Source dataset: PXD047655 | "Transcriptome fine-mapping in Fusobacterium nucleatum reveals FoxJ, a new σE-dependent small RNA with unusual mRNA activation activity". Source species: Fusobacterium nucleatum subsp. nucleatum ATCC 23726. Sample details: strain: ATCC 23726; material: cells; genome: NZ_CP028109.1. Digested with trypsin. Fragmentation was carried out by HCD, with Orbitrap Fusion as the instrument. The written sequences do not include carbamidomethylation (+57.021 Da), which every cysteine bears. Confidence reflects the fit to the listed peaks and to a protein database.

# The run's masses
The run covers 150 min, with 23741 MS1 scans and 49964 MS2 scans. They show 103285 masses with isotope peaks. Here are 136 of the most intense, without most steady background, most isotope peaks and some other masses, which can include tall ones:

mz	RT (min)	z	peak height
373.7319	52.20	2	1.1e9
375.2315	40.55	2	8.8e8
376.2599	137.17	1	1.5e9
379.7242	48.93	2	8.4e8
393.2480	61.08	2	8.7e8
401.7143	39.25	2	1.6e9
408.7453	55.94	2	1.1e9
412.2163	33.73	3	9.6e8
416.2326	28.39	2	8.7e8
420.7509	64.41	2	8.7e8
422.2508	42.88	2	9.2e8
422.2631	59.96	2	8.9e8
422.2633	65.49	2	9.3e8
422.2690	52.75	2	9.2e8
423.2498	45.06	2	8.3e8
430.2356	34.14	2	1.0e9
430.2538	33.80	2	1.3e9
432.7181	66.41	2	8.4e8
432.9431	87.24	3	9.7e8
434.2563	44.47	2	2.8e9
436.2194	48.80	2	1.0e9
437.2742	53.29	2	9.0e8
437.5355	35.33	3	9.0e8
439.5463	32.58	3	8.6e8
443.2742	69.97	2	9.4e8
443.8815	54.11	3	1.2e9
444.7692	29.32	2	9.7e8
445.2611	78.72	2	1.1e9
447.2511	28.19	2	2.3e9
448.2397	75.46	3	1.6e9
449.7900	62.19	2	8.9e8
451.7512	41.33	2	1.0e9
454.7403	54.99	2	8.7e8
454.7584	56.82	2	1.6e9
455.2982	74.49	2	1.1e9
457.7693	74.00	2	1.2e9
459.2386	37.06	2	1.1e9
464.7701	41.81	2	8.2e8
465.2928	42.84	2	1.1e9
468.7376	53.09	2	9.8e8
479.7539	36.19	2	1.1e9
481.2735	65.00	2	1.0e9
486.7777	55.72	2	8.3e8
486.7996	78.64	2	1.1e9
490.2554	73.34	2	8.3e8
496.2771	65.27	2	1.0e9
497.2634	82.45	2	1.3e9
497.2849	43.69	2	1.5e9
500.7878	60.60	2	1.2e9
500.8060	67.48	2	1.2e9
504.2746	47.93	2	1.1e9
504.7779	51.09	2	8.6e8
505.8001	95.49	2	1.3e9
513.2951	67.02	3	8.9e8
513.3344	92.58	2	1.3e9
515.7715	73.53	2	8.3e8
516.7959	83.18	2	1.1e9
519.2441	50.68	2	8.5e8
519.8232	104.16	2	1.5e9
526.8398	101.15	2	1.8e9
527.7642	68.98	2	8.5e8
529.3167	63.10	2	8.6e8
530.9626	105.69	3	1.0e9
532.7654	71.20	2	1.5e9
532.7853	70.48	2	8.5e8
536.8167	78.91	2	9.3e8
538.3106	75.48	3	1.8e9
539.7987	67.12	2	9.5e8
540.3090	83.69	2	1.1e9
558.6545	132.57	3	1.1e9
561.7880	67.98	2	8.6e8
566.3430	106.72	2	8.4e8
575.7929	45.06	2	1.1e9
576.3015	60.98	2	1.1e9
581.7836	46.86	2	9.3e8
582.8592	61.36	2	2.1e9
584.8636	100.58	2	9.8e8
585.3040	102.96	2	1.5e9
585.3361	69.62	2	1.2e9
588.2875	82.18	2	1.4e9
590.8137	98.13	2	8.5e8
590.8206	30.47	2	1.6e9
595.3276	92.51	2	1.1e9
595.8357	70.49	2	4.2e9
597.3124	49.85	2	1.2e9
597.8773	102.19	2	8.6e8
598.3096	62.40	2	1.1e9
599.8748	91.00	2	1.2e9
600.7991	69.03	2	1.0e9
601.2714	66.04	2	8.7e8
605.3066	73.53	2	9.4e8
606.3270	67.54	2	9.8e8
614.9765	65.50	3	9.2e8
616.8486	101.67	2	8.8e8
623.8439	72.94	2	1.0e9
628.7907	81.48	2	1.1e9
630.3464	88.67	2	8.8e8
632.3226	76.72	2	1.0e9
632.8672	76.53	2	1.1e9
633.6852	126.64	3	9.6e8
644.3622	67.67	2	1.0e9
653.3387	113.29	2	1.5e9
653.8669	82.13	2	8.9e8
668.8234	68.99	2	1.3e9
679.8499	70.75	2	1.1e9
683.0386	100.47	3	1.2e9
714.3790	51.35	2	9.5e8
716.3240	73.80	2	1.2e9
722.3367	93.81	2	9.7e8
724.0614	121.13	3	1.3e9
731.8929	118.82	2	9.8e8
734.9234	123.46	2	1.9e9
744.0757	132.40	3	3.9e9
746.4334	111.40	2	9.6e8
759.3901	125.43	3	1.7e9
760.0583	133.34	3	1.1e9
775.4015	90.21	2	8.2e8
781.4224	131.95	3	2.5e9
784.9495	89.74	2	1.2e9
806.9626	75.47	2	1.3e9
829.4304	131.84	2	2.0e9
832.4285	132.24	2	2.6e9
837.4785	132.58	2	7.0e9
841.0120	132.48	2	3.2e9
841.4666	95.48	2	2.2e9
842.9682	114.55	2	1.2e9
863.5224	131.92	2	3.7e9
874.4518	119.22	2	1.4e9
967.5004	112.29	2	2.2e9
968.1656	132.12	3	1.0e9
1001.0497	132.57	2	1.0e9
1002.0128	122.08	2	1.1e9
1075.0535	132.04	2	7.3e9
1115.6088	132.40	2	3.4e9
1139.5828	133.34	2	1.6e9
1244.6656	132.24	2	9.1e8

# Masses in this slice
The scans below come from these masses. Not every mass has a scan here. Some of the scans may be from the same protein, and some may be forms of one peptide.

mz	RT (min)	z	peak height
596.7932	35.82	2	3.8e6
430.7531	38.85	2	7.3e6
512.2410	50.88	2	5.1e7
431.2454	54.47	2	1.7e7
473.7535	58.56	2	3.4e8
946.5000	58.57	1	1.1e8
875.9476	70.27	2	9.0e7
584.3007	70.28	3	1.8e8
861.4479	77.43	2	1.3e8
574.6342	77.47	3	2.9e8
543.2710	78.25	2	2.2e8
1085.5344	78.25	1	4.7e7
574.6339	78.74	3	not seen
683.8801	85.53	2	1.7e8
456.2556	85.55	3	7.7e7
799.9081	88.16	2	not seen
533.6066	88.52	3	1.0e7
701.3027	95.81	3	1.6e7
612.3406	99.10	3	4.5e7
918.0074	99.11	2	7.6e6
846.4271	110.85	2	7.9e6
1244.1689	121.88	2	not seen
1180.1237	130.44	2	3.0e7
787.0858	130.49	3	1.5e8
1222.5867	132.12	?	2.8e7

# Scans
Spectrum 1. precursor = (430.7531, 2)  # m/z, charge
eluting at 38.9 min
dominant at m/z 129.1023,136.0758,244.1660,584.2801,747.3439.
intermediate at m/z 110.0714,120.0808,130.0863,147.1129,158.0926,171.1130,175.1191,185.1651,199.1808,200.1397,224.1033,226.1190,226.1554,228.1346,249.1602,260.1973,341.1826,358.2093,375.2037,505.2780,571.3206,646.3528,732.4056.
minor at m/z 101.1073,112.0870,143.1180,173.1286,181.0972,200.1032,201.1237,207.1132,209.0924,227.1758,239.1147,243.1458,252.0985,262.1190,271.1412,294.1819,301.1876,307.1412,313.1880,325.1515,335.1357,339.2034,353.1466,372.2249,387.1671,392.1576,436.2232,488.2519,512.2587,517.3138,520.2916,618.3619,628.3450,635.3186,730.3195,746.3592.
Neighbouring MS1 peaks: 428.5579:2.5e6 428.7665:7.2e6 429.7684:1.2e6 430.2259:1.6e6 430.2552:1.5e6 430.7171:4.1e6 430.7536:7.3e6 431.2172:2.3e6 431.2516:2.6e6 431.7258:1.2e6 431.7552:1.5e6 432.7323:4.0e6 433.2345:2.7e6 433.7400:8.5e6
Candidate: KNIFNPK (prob. 0.99)
Ions assigned:
a1 101.1073
imm(F) 120.0808
y1-H2O 129.1023
y1-NH3 130.0863
y1 147.1129
b2-NH3 226.1190
y2-H2O 226.1554
b2 243.1458
y2 244.1660
b3-NH3 339.2034
y3-NH3 341.1826
y3 358.2093
NIF internal 375.2037
y4-NH3 488.2519
y4 505.2780
y5 618.3619
y6 732.4056

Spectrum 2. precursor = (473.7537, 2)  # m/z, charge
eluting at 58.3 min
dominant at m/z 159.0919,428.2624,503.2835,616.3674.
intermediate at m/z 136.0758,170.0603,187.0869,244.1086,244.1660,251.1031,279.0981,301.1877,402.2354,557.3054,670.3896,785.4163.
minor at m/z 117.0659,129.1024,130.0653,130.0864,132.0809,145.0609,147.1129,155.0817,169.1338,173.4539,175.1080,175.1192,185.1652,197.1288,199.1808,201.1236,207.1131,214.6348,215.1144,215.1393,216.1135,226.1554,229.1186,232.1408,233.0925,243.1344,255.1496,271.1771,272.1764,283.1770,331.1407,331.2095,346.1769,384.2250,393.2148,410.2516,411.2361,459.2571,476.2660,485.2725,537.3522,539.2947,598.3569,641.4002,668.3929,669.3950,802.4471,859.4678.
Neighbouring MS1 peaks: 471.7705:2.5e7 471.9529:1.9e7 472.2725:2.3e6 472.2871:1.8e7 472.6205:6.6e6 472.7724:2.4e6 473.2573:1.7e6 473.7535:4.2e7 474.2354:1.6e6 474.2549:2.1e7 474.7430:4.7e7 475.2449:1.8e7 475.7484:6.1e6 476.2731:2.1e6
Candidate: SGWITTGPK (prob. 0.99)
Ions assigned:
a2 117.0659
y1-H2O 129.1024
y1-NH3 130.0864
b2 145.0609
y1 147.1129
GP internal 155.0817
imm(W) 159.0919
IT-H2O internal 197.1288
IT internal 215.1393
GW-CO internal 216.1135
y2-H2O 226.1554
GW internal 244.1086
y2 244.1660
y3-H2O 283.1770
y3 301.1877
b3 331.1407
y4-H2O 384.2250
y7-NH3^2+ 393.2148
y4 402.2354
y5-H2O 485.2725
y5 503.2835
y6-H2O 598.3569
y6 616.3674
y7-NH3 785.4163
y7 802.4471
y8 859.4678
Probable second peptide in the scan: YDLEPVGR (2+), giving y1 175.1192, y2 232.1408, b2 279.0981, y3 331.2095, y4 428.2624, y5 557.3054, y6 670.3896

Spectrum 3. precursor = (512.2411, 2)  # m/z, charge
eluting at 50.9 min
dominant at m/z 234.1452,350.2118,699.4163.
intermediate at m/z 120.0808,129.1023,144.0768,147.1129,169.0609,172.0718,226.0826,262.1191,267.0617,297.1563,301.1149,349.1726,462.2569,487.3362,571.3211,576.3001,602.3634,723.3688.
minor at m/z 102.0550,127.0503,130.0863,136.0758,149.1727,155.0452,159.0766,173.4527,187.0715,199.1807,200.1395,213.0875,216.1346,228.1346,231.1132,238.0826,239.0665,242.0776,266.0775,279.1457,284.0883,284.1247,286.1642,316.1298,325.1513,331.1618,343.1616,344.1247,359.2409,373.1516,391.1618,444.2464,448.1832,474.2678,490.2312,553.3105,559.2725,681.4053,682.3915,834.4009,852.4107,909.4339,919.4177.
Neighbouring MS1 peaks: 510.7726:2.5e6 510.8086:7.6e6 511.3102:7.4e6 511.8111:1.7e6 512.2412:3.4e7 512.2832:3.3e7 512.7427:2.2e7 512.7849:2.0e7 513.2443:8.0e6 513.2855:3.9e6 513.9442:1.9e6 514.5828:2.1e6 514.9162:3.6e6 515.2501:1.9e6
Candidate: NGEFNIDSK (prob. 0.99)
Ions assigned:
imm(E) 102.0550
imm(F) 120.0808
y1-H2O 129.1023
y1-NH3 130.0863
a2 144.0768
y1 147.1129
b2-NH3 155.0452
b2 172.0718
y2-H2O 216.1346
y2 234.1452
b3-NH3 284.0883
b3 301.1149
y3-H2O 331.1618
NID internal 343.1616
y3 349.1726
EFN-H2O internal 373.1516
EFN internal 391.1618
y4-H2O 444.2464
b4 448.1832
y4 462.2569
FNID internal 490.2312
y5-NH3 559.2725
y5 576.3001
y6 723.3688
y7-H2O 834.4009
y7 852.4107
y8 909.4339

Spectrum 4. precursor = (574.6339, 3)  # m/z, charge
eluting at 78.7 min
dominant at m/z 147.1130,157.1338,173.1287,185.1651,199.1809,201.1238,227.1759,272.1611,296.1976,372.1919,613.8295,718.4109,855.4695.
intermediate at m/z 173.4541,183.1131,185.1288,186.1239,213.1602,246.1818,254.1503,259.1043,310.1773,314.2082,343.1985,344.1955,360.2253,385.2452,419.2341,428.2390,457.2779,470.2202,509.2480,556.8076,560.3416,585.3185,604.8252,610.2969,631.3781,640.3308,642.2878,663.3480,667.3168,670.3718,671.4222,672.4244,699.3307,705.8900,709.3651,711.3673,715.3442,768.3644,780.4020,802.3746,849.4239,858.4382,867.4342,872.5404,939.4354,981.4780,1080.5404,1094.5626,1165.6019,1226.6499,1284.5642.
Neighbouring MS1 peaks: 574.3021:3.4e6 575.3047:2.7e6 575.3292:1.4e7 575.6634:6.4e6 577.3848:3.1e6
Candidate: ILVLADSAHSFGSNYK (prob. 0.90)
Ions assigned:
y1 147.1130
a2 199.1809
b2 227.1759
y2 310.1773
y8^2+ 470.2202
y12^2+ 642.2878
y6 715.3442
y7 802.3746
y8 939.4354
Probable second peptide in the scan: LSLALGGSGIHSATVNVK (3+), giving b2 201.1238, y2 246.1818, b3 314.2082, y3 360.2253, b4 385.2452, y5 560.3416, y6 631.3781, y7 718.4109, y8 855.4695, y13 1226.6499

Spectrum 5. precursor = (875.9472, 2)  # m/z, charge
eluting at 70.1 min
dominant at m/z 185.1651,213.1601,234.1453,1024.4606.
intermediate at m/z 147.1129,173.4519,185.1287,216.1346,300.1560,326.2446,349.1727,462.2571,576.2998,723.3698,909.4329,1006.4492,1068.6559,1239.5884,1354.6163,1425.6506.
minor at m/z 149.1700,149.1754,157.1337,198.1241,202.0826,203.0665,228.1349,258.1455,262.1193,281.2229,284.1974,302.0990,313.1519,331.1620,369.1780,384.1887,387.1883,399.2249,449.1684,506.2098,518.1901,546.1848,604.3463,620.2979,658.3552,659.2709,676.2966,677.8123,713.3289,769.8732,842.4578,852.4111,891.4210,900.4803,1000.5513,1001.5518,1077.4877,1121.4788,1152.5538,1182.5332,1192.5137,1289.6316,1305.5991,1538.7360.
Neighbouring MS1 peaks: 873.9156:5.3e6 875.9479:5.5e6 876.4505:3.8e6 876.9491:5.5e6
Against scan 3, this peptide measures about 727.41 Da heavier. The peaks in common include scan 3's y1, y2, y3, y4, y5, y6, y7 and y8.
Candidate: IVLADSKN[+0.9840]GEFNIDSK (prob. 0.99)
Ions assigned:
y1 147.1129
LA-CO internal 157.1337
LA internal 185.1287
a2 185.1651
DS internal 203.0665
b2 213.1601
y2-H2O 216.1346
NI internal 228.1349
y2 234.1453
FN internal 262.1193
VLA internal 284.1974
LAD internal 300.1560
N[+0.9840]GE internal 302.0990
b3 326.2446
y3-H2O 331.1620
y3 349.1727
LADS internal 387.1883
VLAD internal 399.2249
N[+0.9840]GEF internal 449.1684
y4 462.2571
y5 576.2998
y11^2+ 620.2979
y12^2+ 677.8123
y13^2+ 713.3289
y6 723.3698
y14^2+ 769.8732
b8 842.4578
y7 852.4111
y8-H2O 891.4210
y8 909.4329
y9-H2O 1006.4492
y9 1024.4606
y10 1152.5538
y11 1239.5884
b12 1289.6316
y12 1354.6163
y13 1425.6506
y14 1538.7360

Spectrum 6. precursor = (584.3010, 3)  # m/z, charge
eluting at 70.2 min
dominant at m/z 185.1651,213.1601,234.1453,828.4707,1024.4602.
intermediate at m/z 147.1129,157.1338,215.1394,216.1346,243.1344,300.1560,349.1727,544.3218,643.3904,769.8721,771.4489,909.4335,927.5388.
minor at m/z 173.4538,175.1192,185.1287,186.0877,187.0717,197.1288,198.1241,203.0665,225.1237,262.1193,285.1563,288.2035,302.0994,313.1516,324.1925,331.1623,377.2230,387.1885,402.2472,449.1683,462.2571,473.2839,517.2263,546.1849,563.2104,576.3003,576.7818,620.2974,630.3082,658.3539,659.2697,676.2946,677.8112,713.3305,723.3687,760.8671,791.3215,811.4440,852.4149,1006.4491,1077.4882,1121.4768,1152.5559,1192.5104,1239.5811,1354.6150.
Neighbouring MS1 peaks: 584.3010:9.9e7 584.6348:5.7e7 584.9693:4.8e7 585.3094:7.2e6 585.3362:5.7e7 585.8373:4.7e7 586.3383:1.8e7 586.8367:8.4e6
The same neutral mass as scan 5, in a different charge state and at about the same time. Recurring here: scan 5's y9, y10, y11, y11^2+, y12, y12^2+, y13^2+ and y14^2+.
Candidate: IVLADSKN[+0.9840]GEFNIDSK (prob. 0.99)
Ions assigned:
y1 147.1129
LA-CO internal 157.1338
LA internal 185.1287
a2 185.1651
AD internal 187.0717
DS internal 203.0665
b2 213.1601
y2-H2O 216.1346
y2 234.1453
FN internal 262.1193
LAD internal 300.1560
N[+0.9840]GE internal 302.0994
y3-H2O 331.1623
y3 349.1727
LADS internal 387.1885
N[+0.9840]GEF internal 449.1683
y4 462.2571
y5 576.3003
y10^2+ 576.7818
y11^2+ 620.2974
y12^2+ 677.8112
y13^2+ 713.3305
y6 723.3687
y14-H2O^2+ 760.8671
y14^2+ 769.8721
y7 852.4149
y8 909.4335
y9-H2O 1006.4491
y9 1024.4602
y10 1152.5559
y11 1239.5811
y12 1354.6150

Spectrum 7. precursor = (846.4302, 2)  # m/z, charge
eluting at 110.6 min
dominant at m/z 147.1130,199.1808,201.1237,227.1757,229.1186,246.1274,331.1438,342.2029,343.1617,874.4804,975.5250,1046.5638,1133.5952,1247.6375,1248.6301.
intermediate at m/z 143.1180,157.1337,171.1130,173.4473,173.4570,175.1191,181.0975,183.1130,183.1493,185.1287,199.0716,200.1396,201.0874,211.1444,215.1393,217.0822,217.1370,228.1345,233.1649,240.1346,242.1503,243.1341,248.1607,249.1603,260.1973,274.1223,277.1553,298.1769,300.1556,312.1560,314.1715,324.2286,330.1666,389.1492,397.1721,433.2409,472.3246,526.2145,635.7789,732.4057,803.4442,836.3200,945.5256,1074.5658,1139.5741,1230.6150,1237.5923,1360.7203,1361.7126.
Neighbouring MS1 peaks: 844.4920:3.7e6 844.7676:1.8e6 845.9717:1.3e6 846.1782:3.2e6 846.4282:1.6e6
Candidate: AVCLN[+0.9840]SATAAMELALR (prob. 0.60) / AVCLNSATAAMELALR at M+1 (prob. 0.35)
The extra dalton could be deamidation or an isotope peak.
Ions assigned, assuming the first:
a2 143.1180
b2 171.1130
y1 175.1191
AAM internal 274.1223
ELA internal 314.1715
b3 331.1438
CLN[+0.9840] internal 389.1492
y4 472.3246
y6 732.4057
y7 803.4442
y8 874.4804
y9 975.5250
y10 1046.5638
y11 1133.5952
y12-H2O 1230.6150
y12 1248.6301
y13 1361.7126

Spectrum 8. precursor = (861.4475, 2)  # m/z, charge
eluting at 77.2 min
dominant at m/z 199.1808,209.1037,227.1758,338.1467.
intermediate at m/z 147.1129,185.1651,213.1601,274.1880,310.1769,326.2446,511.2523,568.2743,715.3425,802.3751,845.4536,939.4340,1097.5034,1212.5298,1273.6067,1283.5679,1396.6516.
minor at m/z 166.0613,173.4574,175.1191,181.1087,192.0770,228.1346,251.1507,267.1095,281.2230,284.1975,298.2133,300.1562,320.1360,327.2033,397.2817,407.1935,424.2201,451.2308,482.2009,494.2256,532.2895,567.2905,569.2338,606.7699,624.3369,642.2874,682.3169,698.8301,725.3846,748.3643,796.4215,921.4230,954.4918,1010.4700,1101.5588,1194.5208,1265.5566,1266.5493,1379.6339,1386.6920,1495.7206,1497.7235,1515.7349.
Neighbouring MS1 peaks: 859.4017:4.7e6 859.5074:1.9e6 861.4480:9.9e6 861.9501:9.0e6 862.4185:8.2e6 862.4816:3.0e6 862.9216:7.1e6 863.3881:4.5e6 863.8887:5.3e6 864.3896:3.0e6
The same neutral mass as scan 4, at another charge, but 2 min earlier. Recurring here: that scan's b2, y1, y2, y6, y7, y8 and y12^2+.
Candidate: ILVLADSAHSFGSNYK (prob. 0.99)
Ions assigned:
y1 147.1129
AH-CO internal 181.1087
LV-CO internal 185.1651
a2 199.1808
AH internal 209.1037
LV internal 213.1601
b2 227.1758
VLA internal 284.1975
LAD internal 300.1562
y2 310.1769
b3 326.2446
LVLA internal 397.2817
y3-NH3 407.1935
y3 424.2201
y4-NH3 494.2256
y4 511.2523
y5 568.2743
y11^2+ 606.7699
y12^2+ 642.2874
y13^2+ 698.8301
y6 715.3425
y14^2+ 748.3643
y7 802.3751
y8-H2O 921.4230
y8 939.4340
y9 1010.4700
y10 1097.5034
y11-H2O 1194.5208
y11 1212.5298
y12-H2O 1265.5566
y12-NH3 1266.5493
y12 1283.5679
y13-NH3 1379.6339
y13 1396.6516
y14 1495.7206

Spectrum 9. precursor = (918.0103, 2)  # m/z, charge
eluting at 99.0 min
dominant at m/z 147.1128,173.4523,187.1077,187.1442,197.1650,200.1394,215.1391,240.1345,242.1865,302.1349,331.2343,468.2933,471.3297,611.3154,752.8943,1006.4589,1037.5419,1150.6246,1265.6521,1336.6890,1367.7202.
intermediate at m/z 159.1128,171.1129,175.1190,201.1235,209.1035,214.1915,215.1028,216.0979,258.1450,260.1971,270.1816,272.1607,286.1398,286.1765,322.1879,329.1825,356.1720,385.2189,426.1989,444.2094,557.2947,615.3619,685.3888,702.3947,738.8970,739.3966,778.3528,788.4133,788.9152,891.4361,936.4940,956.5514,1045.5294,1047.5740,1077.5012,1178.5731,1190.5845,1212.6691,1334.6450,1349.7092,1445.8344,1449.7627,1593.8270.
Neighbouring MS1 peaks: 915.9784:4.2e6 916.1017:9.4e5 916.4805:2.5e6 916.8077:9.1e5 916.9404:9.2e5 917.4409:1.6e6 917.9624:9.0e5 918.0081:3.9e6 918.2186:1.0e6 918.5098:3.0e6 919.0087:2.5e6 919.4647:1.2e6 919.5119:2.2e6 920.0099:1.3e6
Candidate: KIGSIADITSFSFHAIK (prob. 0.99)
Ions assigned:
y1 147.1128
a2 214.1915
IGS-H2O internal 240.1345
b2 242.1865
IGS internal 258.1450
y2 260.1971
SIA internal 272.1607
HAI internal 322.1879
GSIA internal 329.1825
y3 331.2343
FHA internal 356.1720
y4 468.2933
y5 615.3619
b7 685.3888
y6 702.3947
b14^2+ 752.8943
b15^2+ 788.4133
b15^2+ 13C 788.9152
y8 936.4940
y9 1037.5419
y10 1150.6246
y11 1265.6521
y12 1336.6890
b13-H2O 1349.7092
b13 1367.7202
y13 1449.7627
y15 1593.8270

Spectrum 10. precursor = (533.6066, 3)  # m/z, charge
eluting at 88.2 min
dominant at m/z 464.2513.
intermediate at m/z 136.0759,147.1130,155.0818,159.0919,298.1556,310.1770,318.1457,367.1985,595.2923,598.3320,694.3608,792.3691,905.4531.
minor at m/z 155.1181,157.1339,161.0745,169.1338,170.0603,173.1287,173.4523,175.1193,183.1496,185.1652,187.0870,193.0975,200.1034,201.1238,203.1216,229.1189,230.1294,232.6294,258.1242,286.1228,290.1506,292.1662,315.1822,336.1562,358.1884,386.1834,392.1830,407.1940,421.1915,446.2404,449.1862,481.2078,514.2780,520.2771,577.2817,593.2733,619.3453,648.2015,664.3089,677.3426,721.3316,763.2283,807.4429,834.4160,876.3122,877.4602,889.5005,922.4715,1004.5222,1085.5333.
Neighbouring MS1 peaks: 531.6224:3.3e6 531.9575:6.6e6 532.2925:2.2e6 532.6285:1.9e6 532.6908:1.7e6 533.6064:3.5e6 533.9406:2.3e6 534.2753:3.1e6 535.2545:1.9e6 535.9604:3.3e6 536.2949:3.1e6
Candidate: AGAWKYDIVMPGYK (prob. 0.99)
Ions assigned:
imm(Y) 136.0759
y1 147.1130
PG internal 155.0818
imm(W) 159.0919
b3 200.1034
DI-CO internal 201.1238
DI internal 229.1189
AW-CO internal 230.1294
y4^2+ 232.6294
AW internal 258.1242
MPG internal 286.1228
y2-H2O 292.1662
y2 310.1770
WK internal 315.1822
PGY internal 318.1457
a4 358.1884
y3 367.1985
b4 386.1834
YDI internal 392.1830
KYD internal 407.1940
y4-H2O 446.2404
MPGY internal 449.1862
y4 464.2513
b5 514.2780
KYDI internal 520.2771
WKYD internal 593.2733
y5 595.2923
b6 677.3426
y6 694.3608
b7 792.3691
y7 807.4429
a8 877.4602
b8 905.4531
y8 922.4715
b9 1004.5222
y9 1085.5333

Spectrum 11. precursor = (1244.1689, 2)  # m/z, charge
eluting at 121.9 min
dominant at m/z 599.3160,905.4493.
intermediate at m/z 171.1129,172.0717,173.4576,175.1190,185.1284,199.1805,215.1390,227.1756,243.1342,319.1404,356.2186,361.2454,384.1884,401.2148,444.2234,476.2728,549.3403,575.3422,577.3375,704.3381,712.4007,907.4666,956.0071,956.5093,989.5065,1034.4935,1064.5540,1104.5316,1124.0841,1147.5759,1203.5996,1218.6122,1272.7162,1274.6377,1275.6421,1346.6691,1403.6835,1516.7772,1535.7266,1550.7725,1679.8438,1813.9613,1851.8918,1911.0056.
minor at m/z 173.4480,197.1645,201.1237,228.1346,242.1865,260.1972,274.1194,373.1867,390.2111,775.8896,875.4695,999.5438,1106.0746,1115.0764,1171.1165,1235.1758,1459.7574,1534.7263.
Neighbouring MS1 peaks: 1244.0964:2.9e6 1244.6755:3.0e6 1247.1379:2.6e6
Candidate: KITFSPPDITDREIAEVVDTLK (prob. 0.90)
Ions assigned:
b2 242.1865
y2 260.1972
y3 361.2454
y4 476.2728
a5 549.3403
y5 575.3422
b5 577.3375
b11-H2O^2+ 599.3160
b16^2+ 907.4666
y17^2+ 956.0071
y17^2+ 13C 956.5093
b9 999.5438
y19-NH3^2+ 1064.5540
b20-NH3^2+ 1106.0746
y20-NH3^2+ 1115.0764
b21^2+ 1171.1165
precursor-H2O^2+ 1235.1758
y11 1272.7162
y17 1911.0056

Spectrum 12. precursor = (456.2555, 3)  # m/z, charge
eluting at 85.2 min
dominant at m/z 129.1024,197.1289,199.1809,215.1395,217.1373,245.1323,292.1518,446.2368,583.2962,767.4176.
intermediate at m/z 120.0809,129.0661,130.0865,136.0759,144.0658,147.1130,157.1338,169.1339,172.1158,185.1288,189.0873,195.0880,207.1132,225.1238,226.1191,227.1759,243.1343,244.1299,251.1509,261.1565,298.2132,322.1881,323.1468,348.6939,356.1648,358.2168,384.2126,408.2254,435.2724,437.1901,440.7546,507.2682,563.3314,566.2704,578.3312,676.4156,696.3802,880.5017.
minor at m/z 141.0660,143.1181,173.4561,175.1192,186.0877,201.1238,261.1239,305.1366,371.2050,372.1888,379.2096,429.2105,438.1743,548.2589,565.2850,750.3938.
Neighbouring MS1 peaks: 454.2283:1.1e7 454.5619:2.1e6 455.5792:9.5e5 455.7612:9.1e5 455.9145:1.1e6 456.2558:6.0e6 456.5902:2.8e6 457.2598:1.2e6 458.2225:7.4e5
Candidate: ELMLLALHGQNK (prob. 0.99)
Ions assigned:
y1-H2O 129.1024
y1-NH3 130.0865
y1 147.1130
LA-CO internal 157.1338
LA internal 185.1288
GQ internal 186.0877
HG internal 195.0880
LL-CO internal 199.1809
a2 215.1395
LM-CO internal 217.1373
b2-H2O 225.1238
LL internal 227.1759
b2 243.1343
y2-NH3 244.1299
LM internal 245.1323
LH internal 251.1509
y2 261.1565
y5^2+ 292.1518
LLA internal 298.2132
ALH internal 322.1881
HGQ internal 323.1468
y6^2+ 348.6939
b3-H2O 356.1648
LML internal 358.2168
y3-H2O 371.2050
y3-NH3 372.1888
ALHG internal 379.2096
y7^2+ 384.2126
y4-NH3 429.2105
LALH internal 435.2724
HGQN internal 437.1901
y8^2+ 440.7546
y4 446.2368
y5-NH3 566.2704
y5 583.2962
y6 696.3802
y7-NH3 750.3938
y7 767.4176
y8 880.5017

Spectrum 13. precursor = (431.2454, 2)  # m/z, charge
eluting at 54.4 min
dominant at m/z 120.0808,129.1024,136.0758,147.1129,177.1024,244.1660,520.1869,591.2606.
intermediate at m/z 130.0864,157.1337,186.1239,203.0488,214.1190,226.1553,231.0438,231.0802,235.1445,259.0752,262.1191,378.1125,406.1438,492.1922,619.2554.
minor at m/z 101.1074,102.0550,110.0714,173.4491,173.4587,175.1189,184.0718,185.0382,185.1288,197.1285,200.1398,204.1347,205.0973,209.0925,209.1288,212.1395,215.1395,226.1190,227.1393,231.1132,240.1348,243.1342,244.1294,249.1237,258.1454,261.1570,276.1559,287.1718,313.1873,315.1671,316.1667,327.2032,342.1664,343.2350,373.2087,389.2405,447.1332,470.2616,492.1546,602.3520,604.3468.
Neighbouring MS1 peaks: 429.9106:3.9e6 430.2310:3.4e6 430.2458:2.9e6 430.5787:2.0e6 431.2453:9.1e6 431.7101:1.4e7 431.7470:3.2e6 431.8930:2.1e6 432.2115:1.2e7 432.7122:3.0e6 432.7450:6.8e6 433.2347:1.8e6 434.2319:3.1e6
Candidate: no confident match

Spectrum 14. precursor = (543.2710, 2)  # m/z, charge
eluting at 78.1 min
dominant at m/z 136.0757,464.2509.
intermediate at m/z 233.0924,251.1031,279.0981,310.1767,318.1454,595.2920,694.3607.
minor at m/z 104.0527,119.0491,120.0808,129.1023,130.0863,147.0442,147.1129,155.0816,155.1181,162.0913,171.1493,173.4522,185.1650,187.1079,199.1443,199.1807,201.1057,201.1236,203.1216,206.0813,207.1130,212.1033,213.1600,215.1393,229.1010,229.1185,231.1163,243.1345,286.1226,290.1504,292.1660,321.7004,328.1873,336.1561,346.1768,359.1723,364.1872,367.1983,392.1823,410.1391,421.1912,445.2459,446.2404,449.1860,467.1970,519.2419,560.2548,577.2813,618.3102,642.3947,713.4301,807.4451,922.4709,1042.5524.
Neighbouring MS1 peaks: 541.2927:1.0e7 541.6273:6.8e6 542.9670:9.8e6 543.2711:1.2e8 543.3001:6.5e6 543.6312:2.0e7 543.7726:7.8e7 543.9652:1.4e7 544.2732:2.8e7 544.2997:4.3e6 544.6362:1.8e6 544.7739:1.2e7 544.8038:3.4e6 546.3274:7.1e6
Relative to scan 10, this peptide measures about 513.27 Da lighter. The peaks in common include scan 10's y1, y2, y3, y4, y5, y6, y7 and y8. Shifted by that mass: scan 10's b7 to 279.0981 (b2 here), b8 to 392.1823 (b3 here).
Candidate: YDIVMPGYK (prob. 0.99)
Ions assigned:
imm(M) 104.0527
y1-H2O 129.1023
y1-NH3 130.0863
imm(Y) 136.0757
y1 147.1129
PG internal 155.0816
IV-CO internal 185.1650
MP-CO internal 201.1057
DI-CO internal 201.1236
VM-CO internal 203.1216
IV internal 213.1600
MP internal 229.1010
DI internal 229.1185
VM internal 231.1163
a2 251.1031
b2 279.0981
MPG internal 286.1226
y2-H2O 292.1660
y2 310.1767
PGY internal 318.1454
DIV internal 328.1873
a3 364.1872
y3 367.1983
b3 392.1823
y4-H2O 446.2404
MPGY internal 449.1860
y4 464.2509
y5 595.2920
y6 694.3607
y7 807.4451
y8 922.4709

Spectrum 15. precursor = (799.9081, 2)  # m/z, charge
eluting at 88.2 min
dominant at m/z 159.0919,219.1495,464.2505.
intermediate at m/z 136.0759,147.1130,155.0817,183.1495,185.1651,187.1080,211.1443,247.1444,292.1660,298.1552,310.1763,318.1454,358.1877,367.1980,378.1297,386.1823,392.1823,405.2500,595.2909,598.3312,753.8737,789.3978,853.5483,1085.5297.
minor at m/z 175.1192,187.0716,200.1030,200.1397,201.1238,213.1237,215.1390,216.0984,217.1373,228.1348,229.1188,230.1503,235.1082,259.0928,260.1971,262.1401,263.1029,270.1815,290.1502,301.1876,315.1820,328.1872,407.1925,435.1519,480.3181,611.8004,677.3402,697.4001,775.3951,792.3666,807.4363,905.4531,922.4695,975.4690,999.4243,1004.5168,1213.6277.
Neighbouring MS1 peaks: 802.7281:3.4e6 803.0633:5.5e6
Same neutral mass as scan 10, in a different charge state and at about the same time. Recurring here: that scan's y1, y2, y3, y4, y5, y7, y8 and y9.
Candidate: AGAWKYDIVMPGYK (prob. 0.99)
Ions assigned:
imm(Y) 136.0759
y1 147.1130
PG internal 155.0817
imm(W) 159.0919
b3 200.1030
DI-CO internal 201.1238
DI internal 229.1188
y2-H2O 292.1660
y2 310.1763
WK internal 315.1820
PGY internal 318.1454
DIV internal 328.1872
a4 358.1877
y3 367.1980
b4 386.1823
YDI internal 392.1823
KYD internal 407.1925
y4 464.2505
y5 595.2909
b6 677.3402
b7 792.3666
y7 807.4363
b8 905.4531
y8 922.4695
b9 1004.5168
y9 1085.5297
y10 1213.6277

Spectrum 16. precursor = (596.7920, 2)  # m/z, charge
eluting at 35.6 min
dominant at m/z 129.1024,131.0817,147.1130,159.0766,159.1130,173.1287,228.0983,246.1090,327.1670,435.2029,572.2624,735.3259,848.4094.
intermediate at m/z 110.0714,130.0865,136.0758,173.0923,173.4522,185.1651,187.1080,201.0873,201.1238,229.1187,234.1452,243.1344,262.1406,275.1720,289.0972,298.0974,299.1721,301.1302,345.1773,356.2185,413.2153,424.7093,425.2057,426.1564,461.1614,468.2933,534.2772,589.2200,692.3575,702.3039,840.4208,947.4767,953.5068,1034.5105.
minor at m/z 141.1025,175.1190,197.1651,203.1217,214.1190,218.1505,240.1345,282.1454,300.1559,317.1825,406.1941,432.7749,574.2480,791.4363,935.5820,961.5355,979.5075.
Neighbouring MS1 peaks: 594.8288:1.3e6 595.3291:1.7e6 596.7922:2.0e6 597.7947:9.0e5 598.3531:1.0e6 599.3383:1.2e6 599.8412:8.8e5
Candidate: SASVIYHCGAK (prob. 0.99)
Ions assigned:
imm(H) 110.0714
y1-H2O 129.1024
y1-NH3 130.0865
a2 131.0817
imm(Y) 136.0758
y1 147.1130
b2 159.0766
SV-CO internal 159.1130
SV internal 187.1080
y2-NH3 201.1238
y2 218.1505
b3-H2O 228.0983
b3 246.1090
y3 275.1720
CGA internal 289.0972
HC internal 298.0974
YH internal 301.1302
a4 317.1825
b4-H2O 327.1670
b4 345.1773
y7^2+ 424.7093
HCGA internal 426.1564
y4 435.2029
YHC internal 461.1614
y5 572.2624
IYHC internal 574.2480
y6 735.3259
y7 848.4094
y8 947.4767
y9 1034.5105

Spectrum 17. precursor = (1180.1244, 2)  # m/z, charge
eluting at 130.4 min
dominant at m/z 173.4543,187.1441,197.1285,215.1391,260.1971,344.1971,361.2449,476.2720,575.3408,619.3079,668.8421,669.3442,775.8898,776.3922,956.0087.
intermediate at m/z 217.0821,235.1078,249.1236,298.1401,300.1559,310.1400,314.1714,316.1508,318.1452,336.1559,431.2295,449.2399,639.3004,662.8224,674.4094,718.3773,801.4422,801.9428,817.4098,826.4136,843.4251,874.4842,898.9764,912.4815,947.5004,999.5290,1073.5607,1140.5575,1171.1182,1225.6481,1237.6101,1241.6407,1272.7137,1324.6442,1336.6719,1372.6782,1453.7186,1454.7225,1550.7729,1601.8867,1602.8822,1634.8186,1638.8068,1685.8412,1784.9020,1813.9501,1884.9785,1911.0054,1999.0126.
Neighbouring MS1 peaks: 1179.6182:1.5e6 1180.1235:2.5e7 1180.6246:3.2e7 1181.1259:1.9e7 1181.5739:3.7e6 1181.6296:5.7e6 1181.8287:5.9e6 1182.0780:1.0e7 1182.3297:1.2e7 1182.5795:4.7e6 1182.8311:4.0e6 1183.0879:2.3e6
Against scan 11, this peptide measures about 128.09 Da lighter. The peaks in common include that scan's y2, y3, y4, y5, y11, y17 and y17^2+. Moved by the same mass, divided by the ion's charge: scan 11's b5 to 449.2399 (b4 here), b16^2+ to 843.4251 (b15^2+ here).
Candidate: ITFSPPDITDREIAEVVDTLK (prob. 0.99)
Ions assigned:
a2 187.1441
b2-H2O 197.1285
b2 215.1391
TD internal 217.0821
FS internal 235.1078
TF internal 249.1236
y2 260.1971
VDT-H2O internal 298.1401
AEV internal 300.1559
PPD internal 310.1400
EIA internal 314.1714
VDT internal 316.1508
TFS-H2O internal 318.1452
TFS internal 336.1559
b3-H2O 344.1971
y3 361.2449
b4-H2O 431.2295
b4 449.2399
y4 476.2720
y5 575.3408
PPDITD internal 639.3004
y6 674.4094
y14^2+ 801.4422
y14^2+ 13C 801.9428
b15^2+ 843.4251
y8 874.4842
y16-NH3^2+ 898.9764
y17-NH3^2+ 947.5004
y17^2+ 956.0087
y18^2+ 999.5290
precursor-H2O^2+ 1171.1182
y11 1272.7137
b12 1372.6782
y14 1601.8867
y14 13C 1602.8822
b15 1685.8412
b16 1784.9020
y16 1813.9501
y17 1911.0054
b18 1999.0126

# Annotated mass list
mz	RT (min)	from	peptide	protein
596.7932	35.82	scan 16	SASVIYHCGAK	DegT/DnrJ/EryC1/StrS aminotransferase family protein (D5RFH3)
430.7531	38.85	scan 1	KNIFNPK	DegT/DnrJ/EryC1/StrS aminotransferase family protein (D5RFH3)
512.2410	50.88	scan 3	NGEFNIDSK	DegT/DnrJ/EryC1/StrS aminotransferase family protein (D5RFH3)
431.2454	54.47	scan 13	unknown	-
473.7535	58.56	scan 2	SGWITTGPK	DegT/DnrJ/EryC1/StrS aminotransferase family protein (D5RFH3)
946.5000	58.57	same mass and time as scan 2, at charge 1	SGWITTGPK	DegT/DnrJ/EryC1/StrS aminotransferase family protein (D5RFH3)
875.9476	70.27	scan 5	IVLADSKN[+0.9840]GEFNIDSK	DegT/DnrJ/EryC1/StrS aminotransferase family protein (D5RFH3)
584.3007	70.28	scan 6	IVLADSKN[+0.9840]GEFNIDSK	DegT/DnrJ/EryC1/StrS aminotransferase family protein (D5RFH3)
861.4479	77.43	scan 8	ILVLADSAHSFGSNYK	DegT/DnrJ/EryC1/StrS aminotransferase family protein (D5RFH3)
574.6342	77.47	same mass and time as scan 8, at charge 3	ILVLADSAHSFGSNYK	DegT/DnrJ/EryC1/StrS aminotransferase family protein (D5RFH3)
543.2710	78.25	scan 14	YDIVMPGYK	DegT/DnrJ/EryC1/StrS aminotransferase family protein (D5RFH3)
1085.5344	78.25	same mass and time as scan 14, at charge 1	YDIVMPGYK	DegT/DnrJ/EryC1/StrS aminotransferase family protein (D5RFH3)
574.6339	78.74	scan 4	ILVLADSAHSFGSNYK	DegT/DnrJ/EryC1/StrS aminotransferase family protein (D5RFH3)
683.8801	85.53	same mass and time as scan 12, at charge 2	ELMLLALHGQNK	DegT/DnrJ/EryC1/StrS aminotransferase family protein (D5RFH3)
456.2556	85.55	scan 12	ELMLLALHGQNK	DegT/DnrJ/EryC1/StrS aminotransferase family protein (D5RFH3)
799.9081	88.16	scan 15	AGAWKYDIVMPGYK	DegT/DnrJ/EryC1/StrS aminotransferase family protein (D5RFH3)
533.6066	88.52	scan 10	AGAWKYDIVMPGYK	DegT/DnrJ/EryC1/StrS aminotransferase family protein (D5RFH3)
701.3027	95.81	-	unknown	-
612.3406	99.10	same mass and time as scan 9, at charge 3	KIGSIADITSFSFHAIK	DegT/DnrJ/EryC1/StrS aminotransferase family protein (D5RFH3)
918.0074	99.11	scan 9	KIGSIADITSFSFHAIK	DegT/DnrJ/EryC1/StrS aminotransferase family protein (D5RFH3)
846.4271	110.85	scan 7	AVCLN[+0.9840]SATAAMELALR (uncertain)	DegT/DnrJ/EryC1/StrS aminotransferase family protein (D5RFH3)
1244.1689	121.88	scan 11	KITFSPPDITDREIAEVVDTLK	DegT/DnrJ/EryC1/StrS aminotransferase family protein (D5RFH3)
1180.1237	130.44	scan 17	ITFSPPDITDREIAEVVDTLK	DegT/DnrJ/EryC1/StrS aminotransferase family protein (D5RFH3)
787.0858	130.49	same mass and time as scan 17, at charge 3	ITFSPPDITDREIAEVVDTLK	DegT/DnrJ/EryC1/StrS aminotransferase family protein (D5RFH3)
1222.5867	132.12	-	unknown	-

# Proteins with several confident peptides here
- Scans 1, 2, 3, 4, 5, 6, 7, 8, 9, 10, 11, 12, 14, 15, 16 and 17: 13 peptides of DegT/DnrJ/EryC1/StrS aminotransferase family protein (HMPREF0397_1958, D5RFH3). These scans cover residues 11-41, 58-73, 93-119, 155-161, 172-187, 190-206, 232-243 and 251-264 of its 409 residues.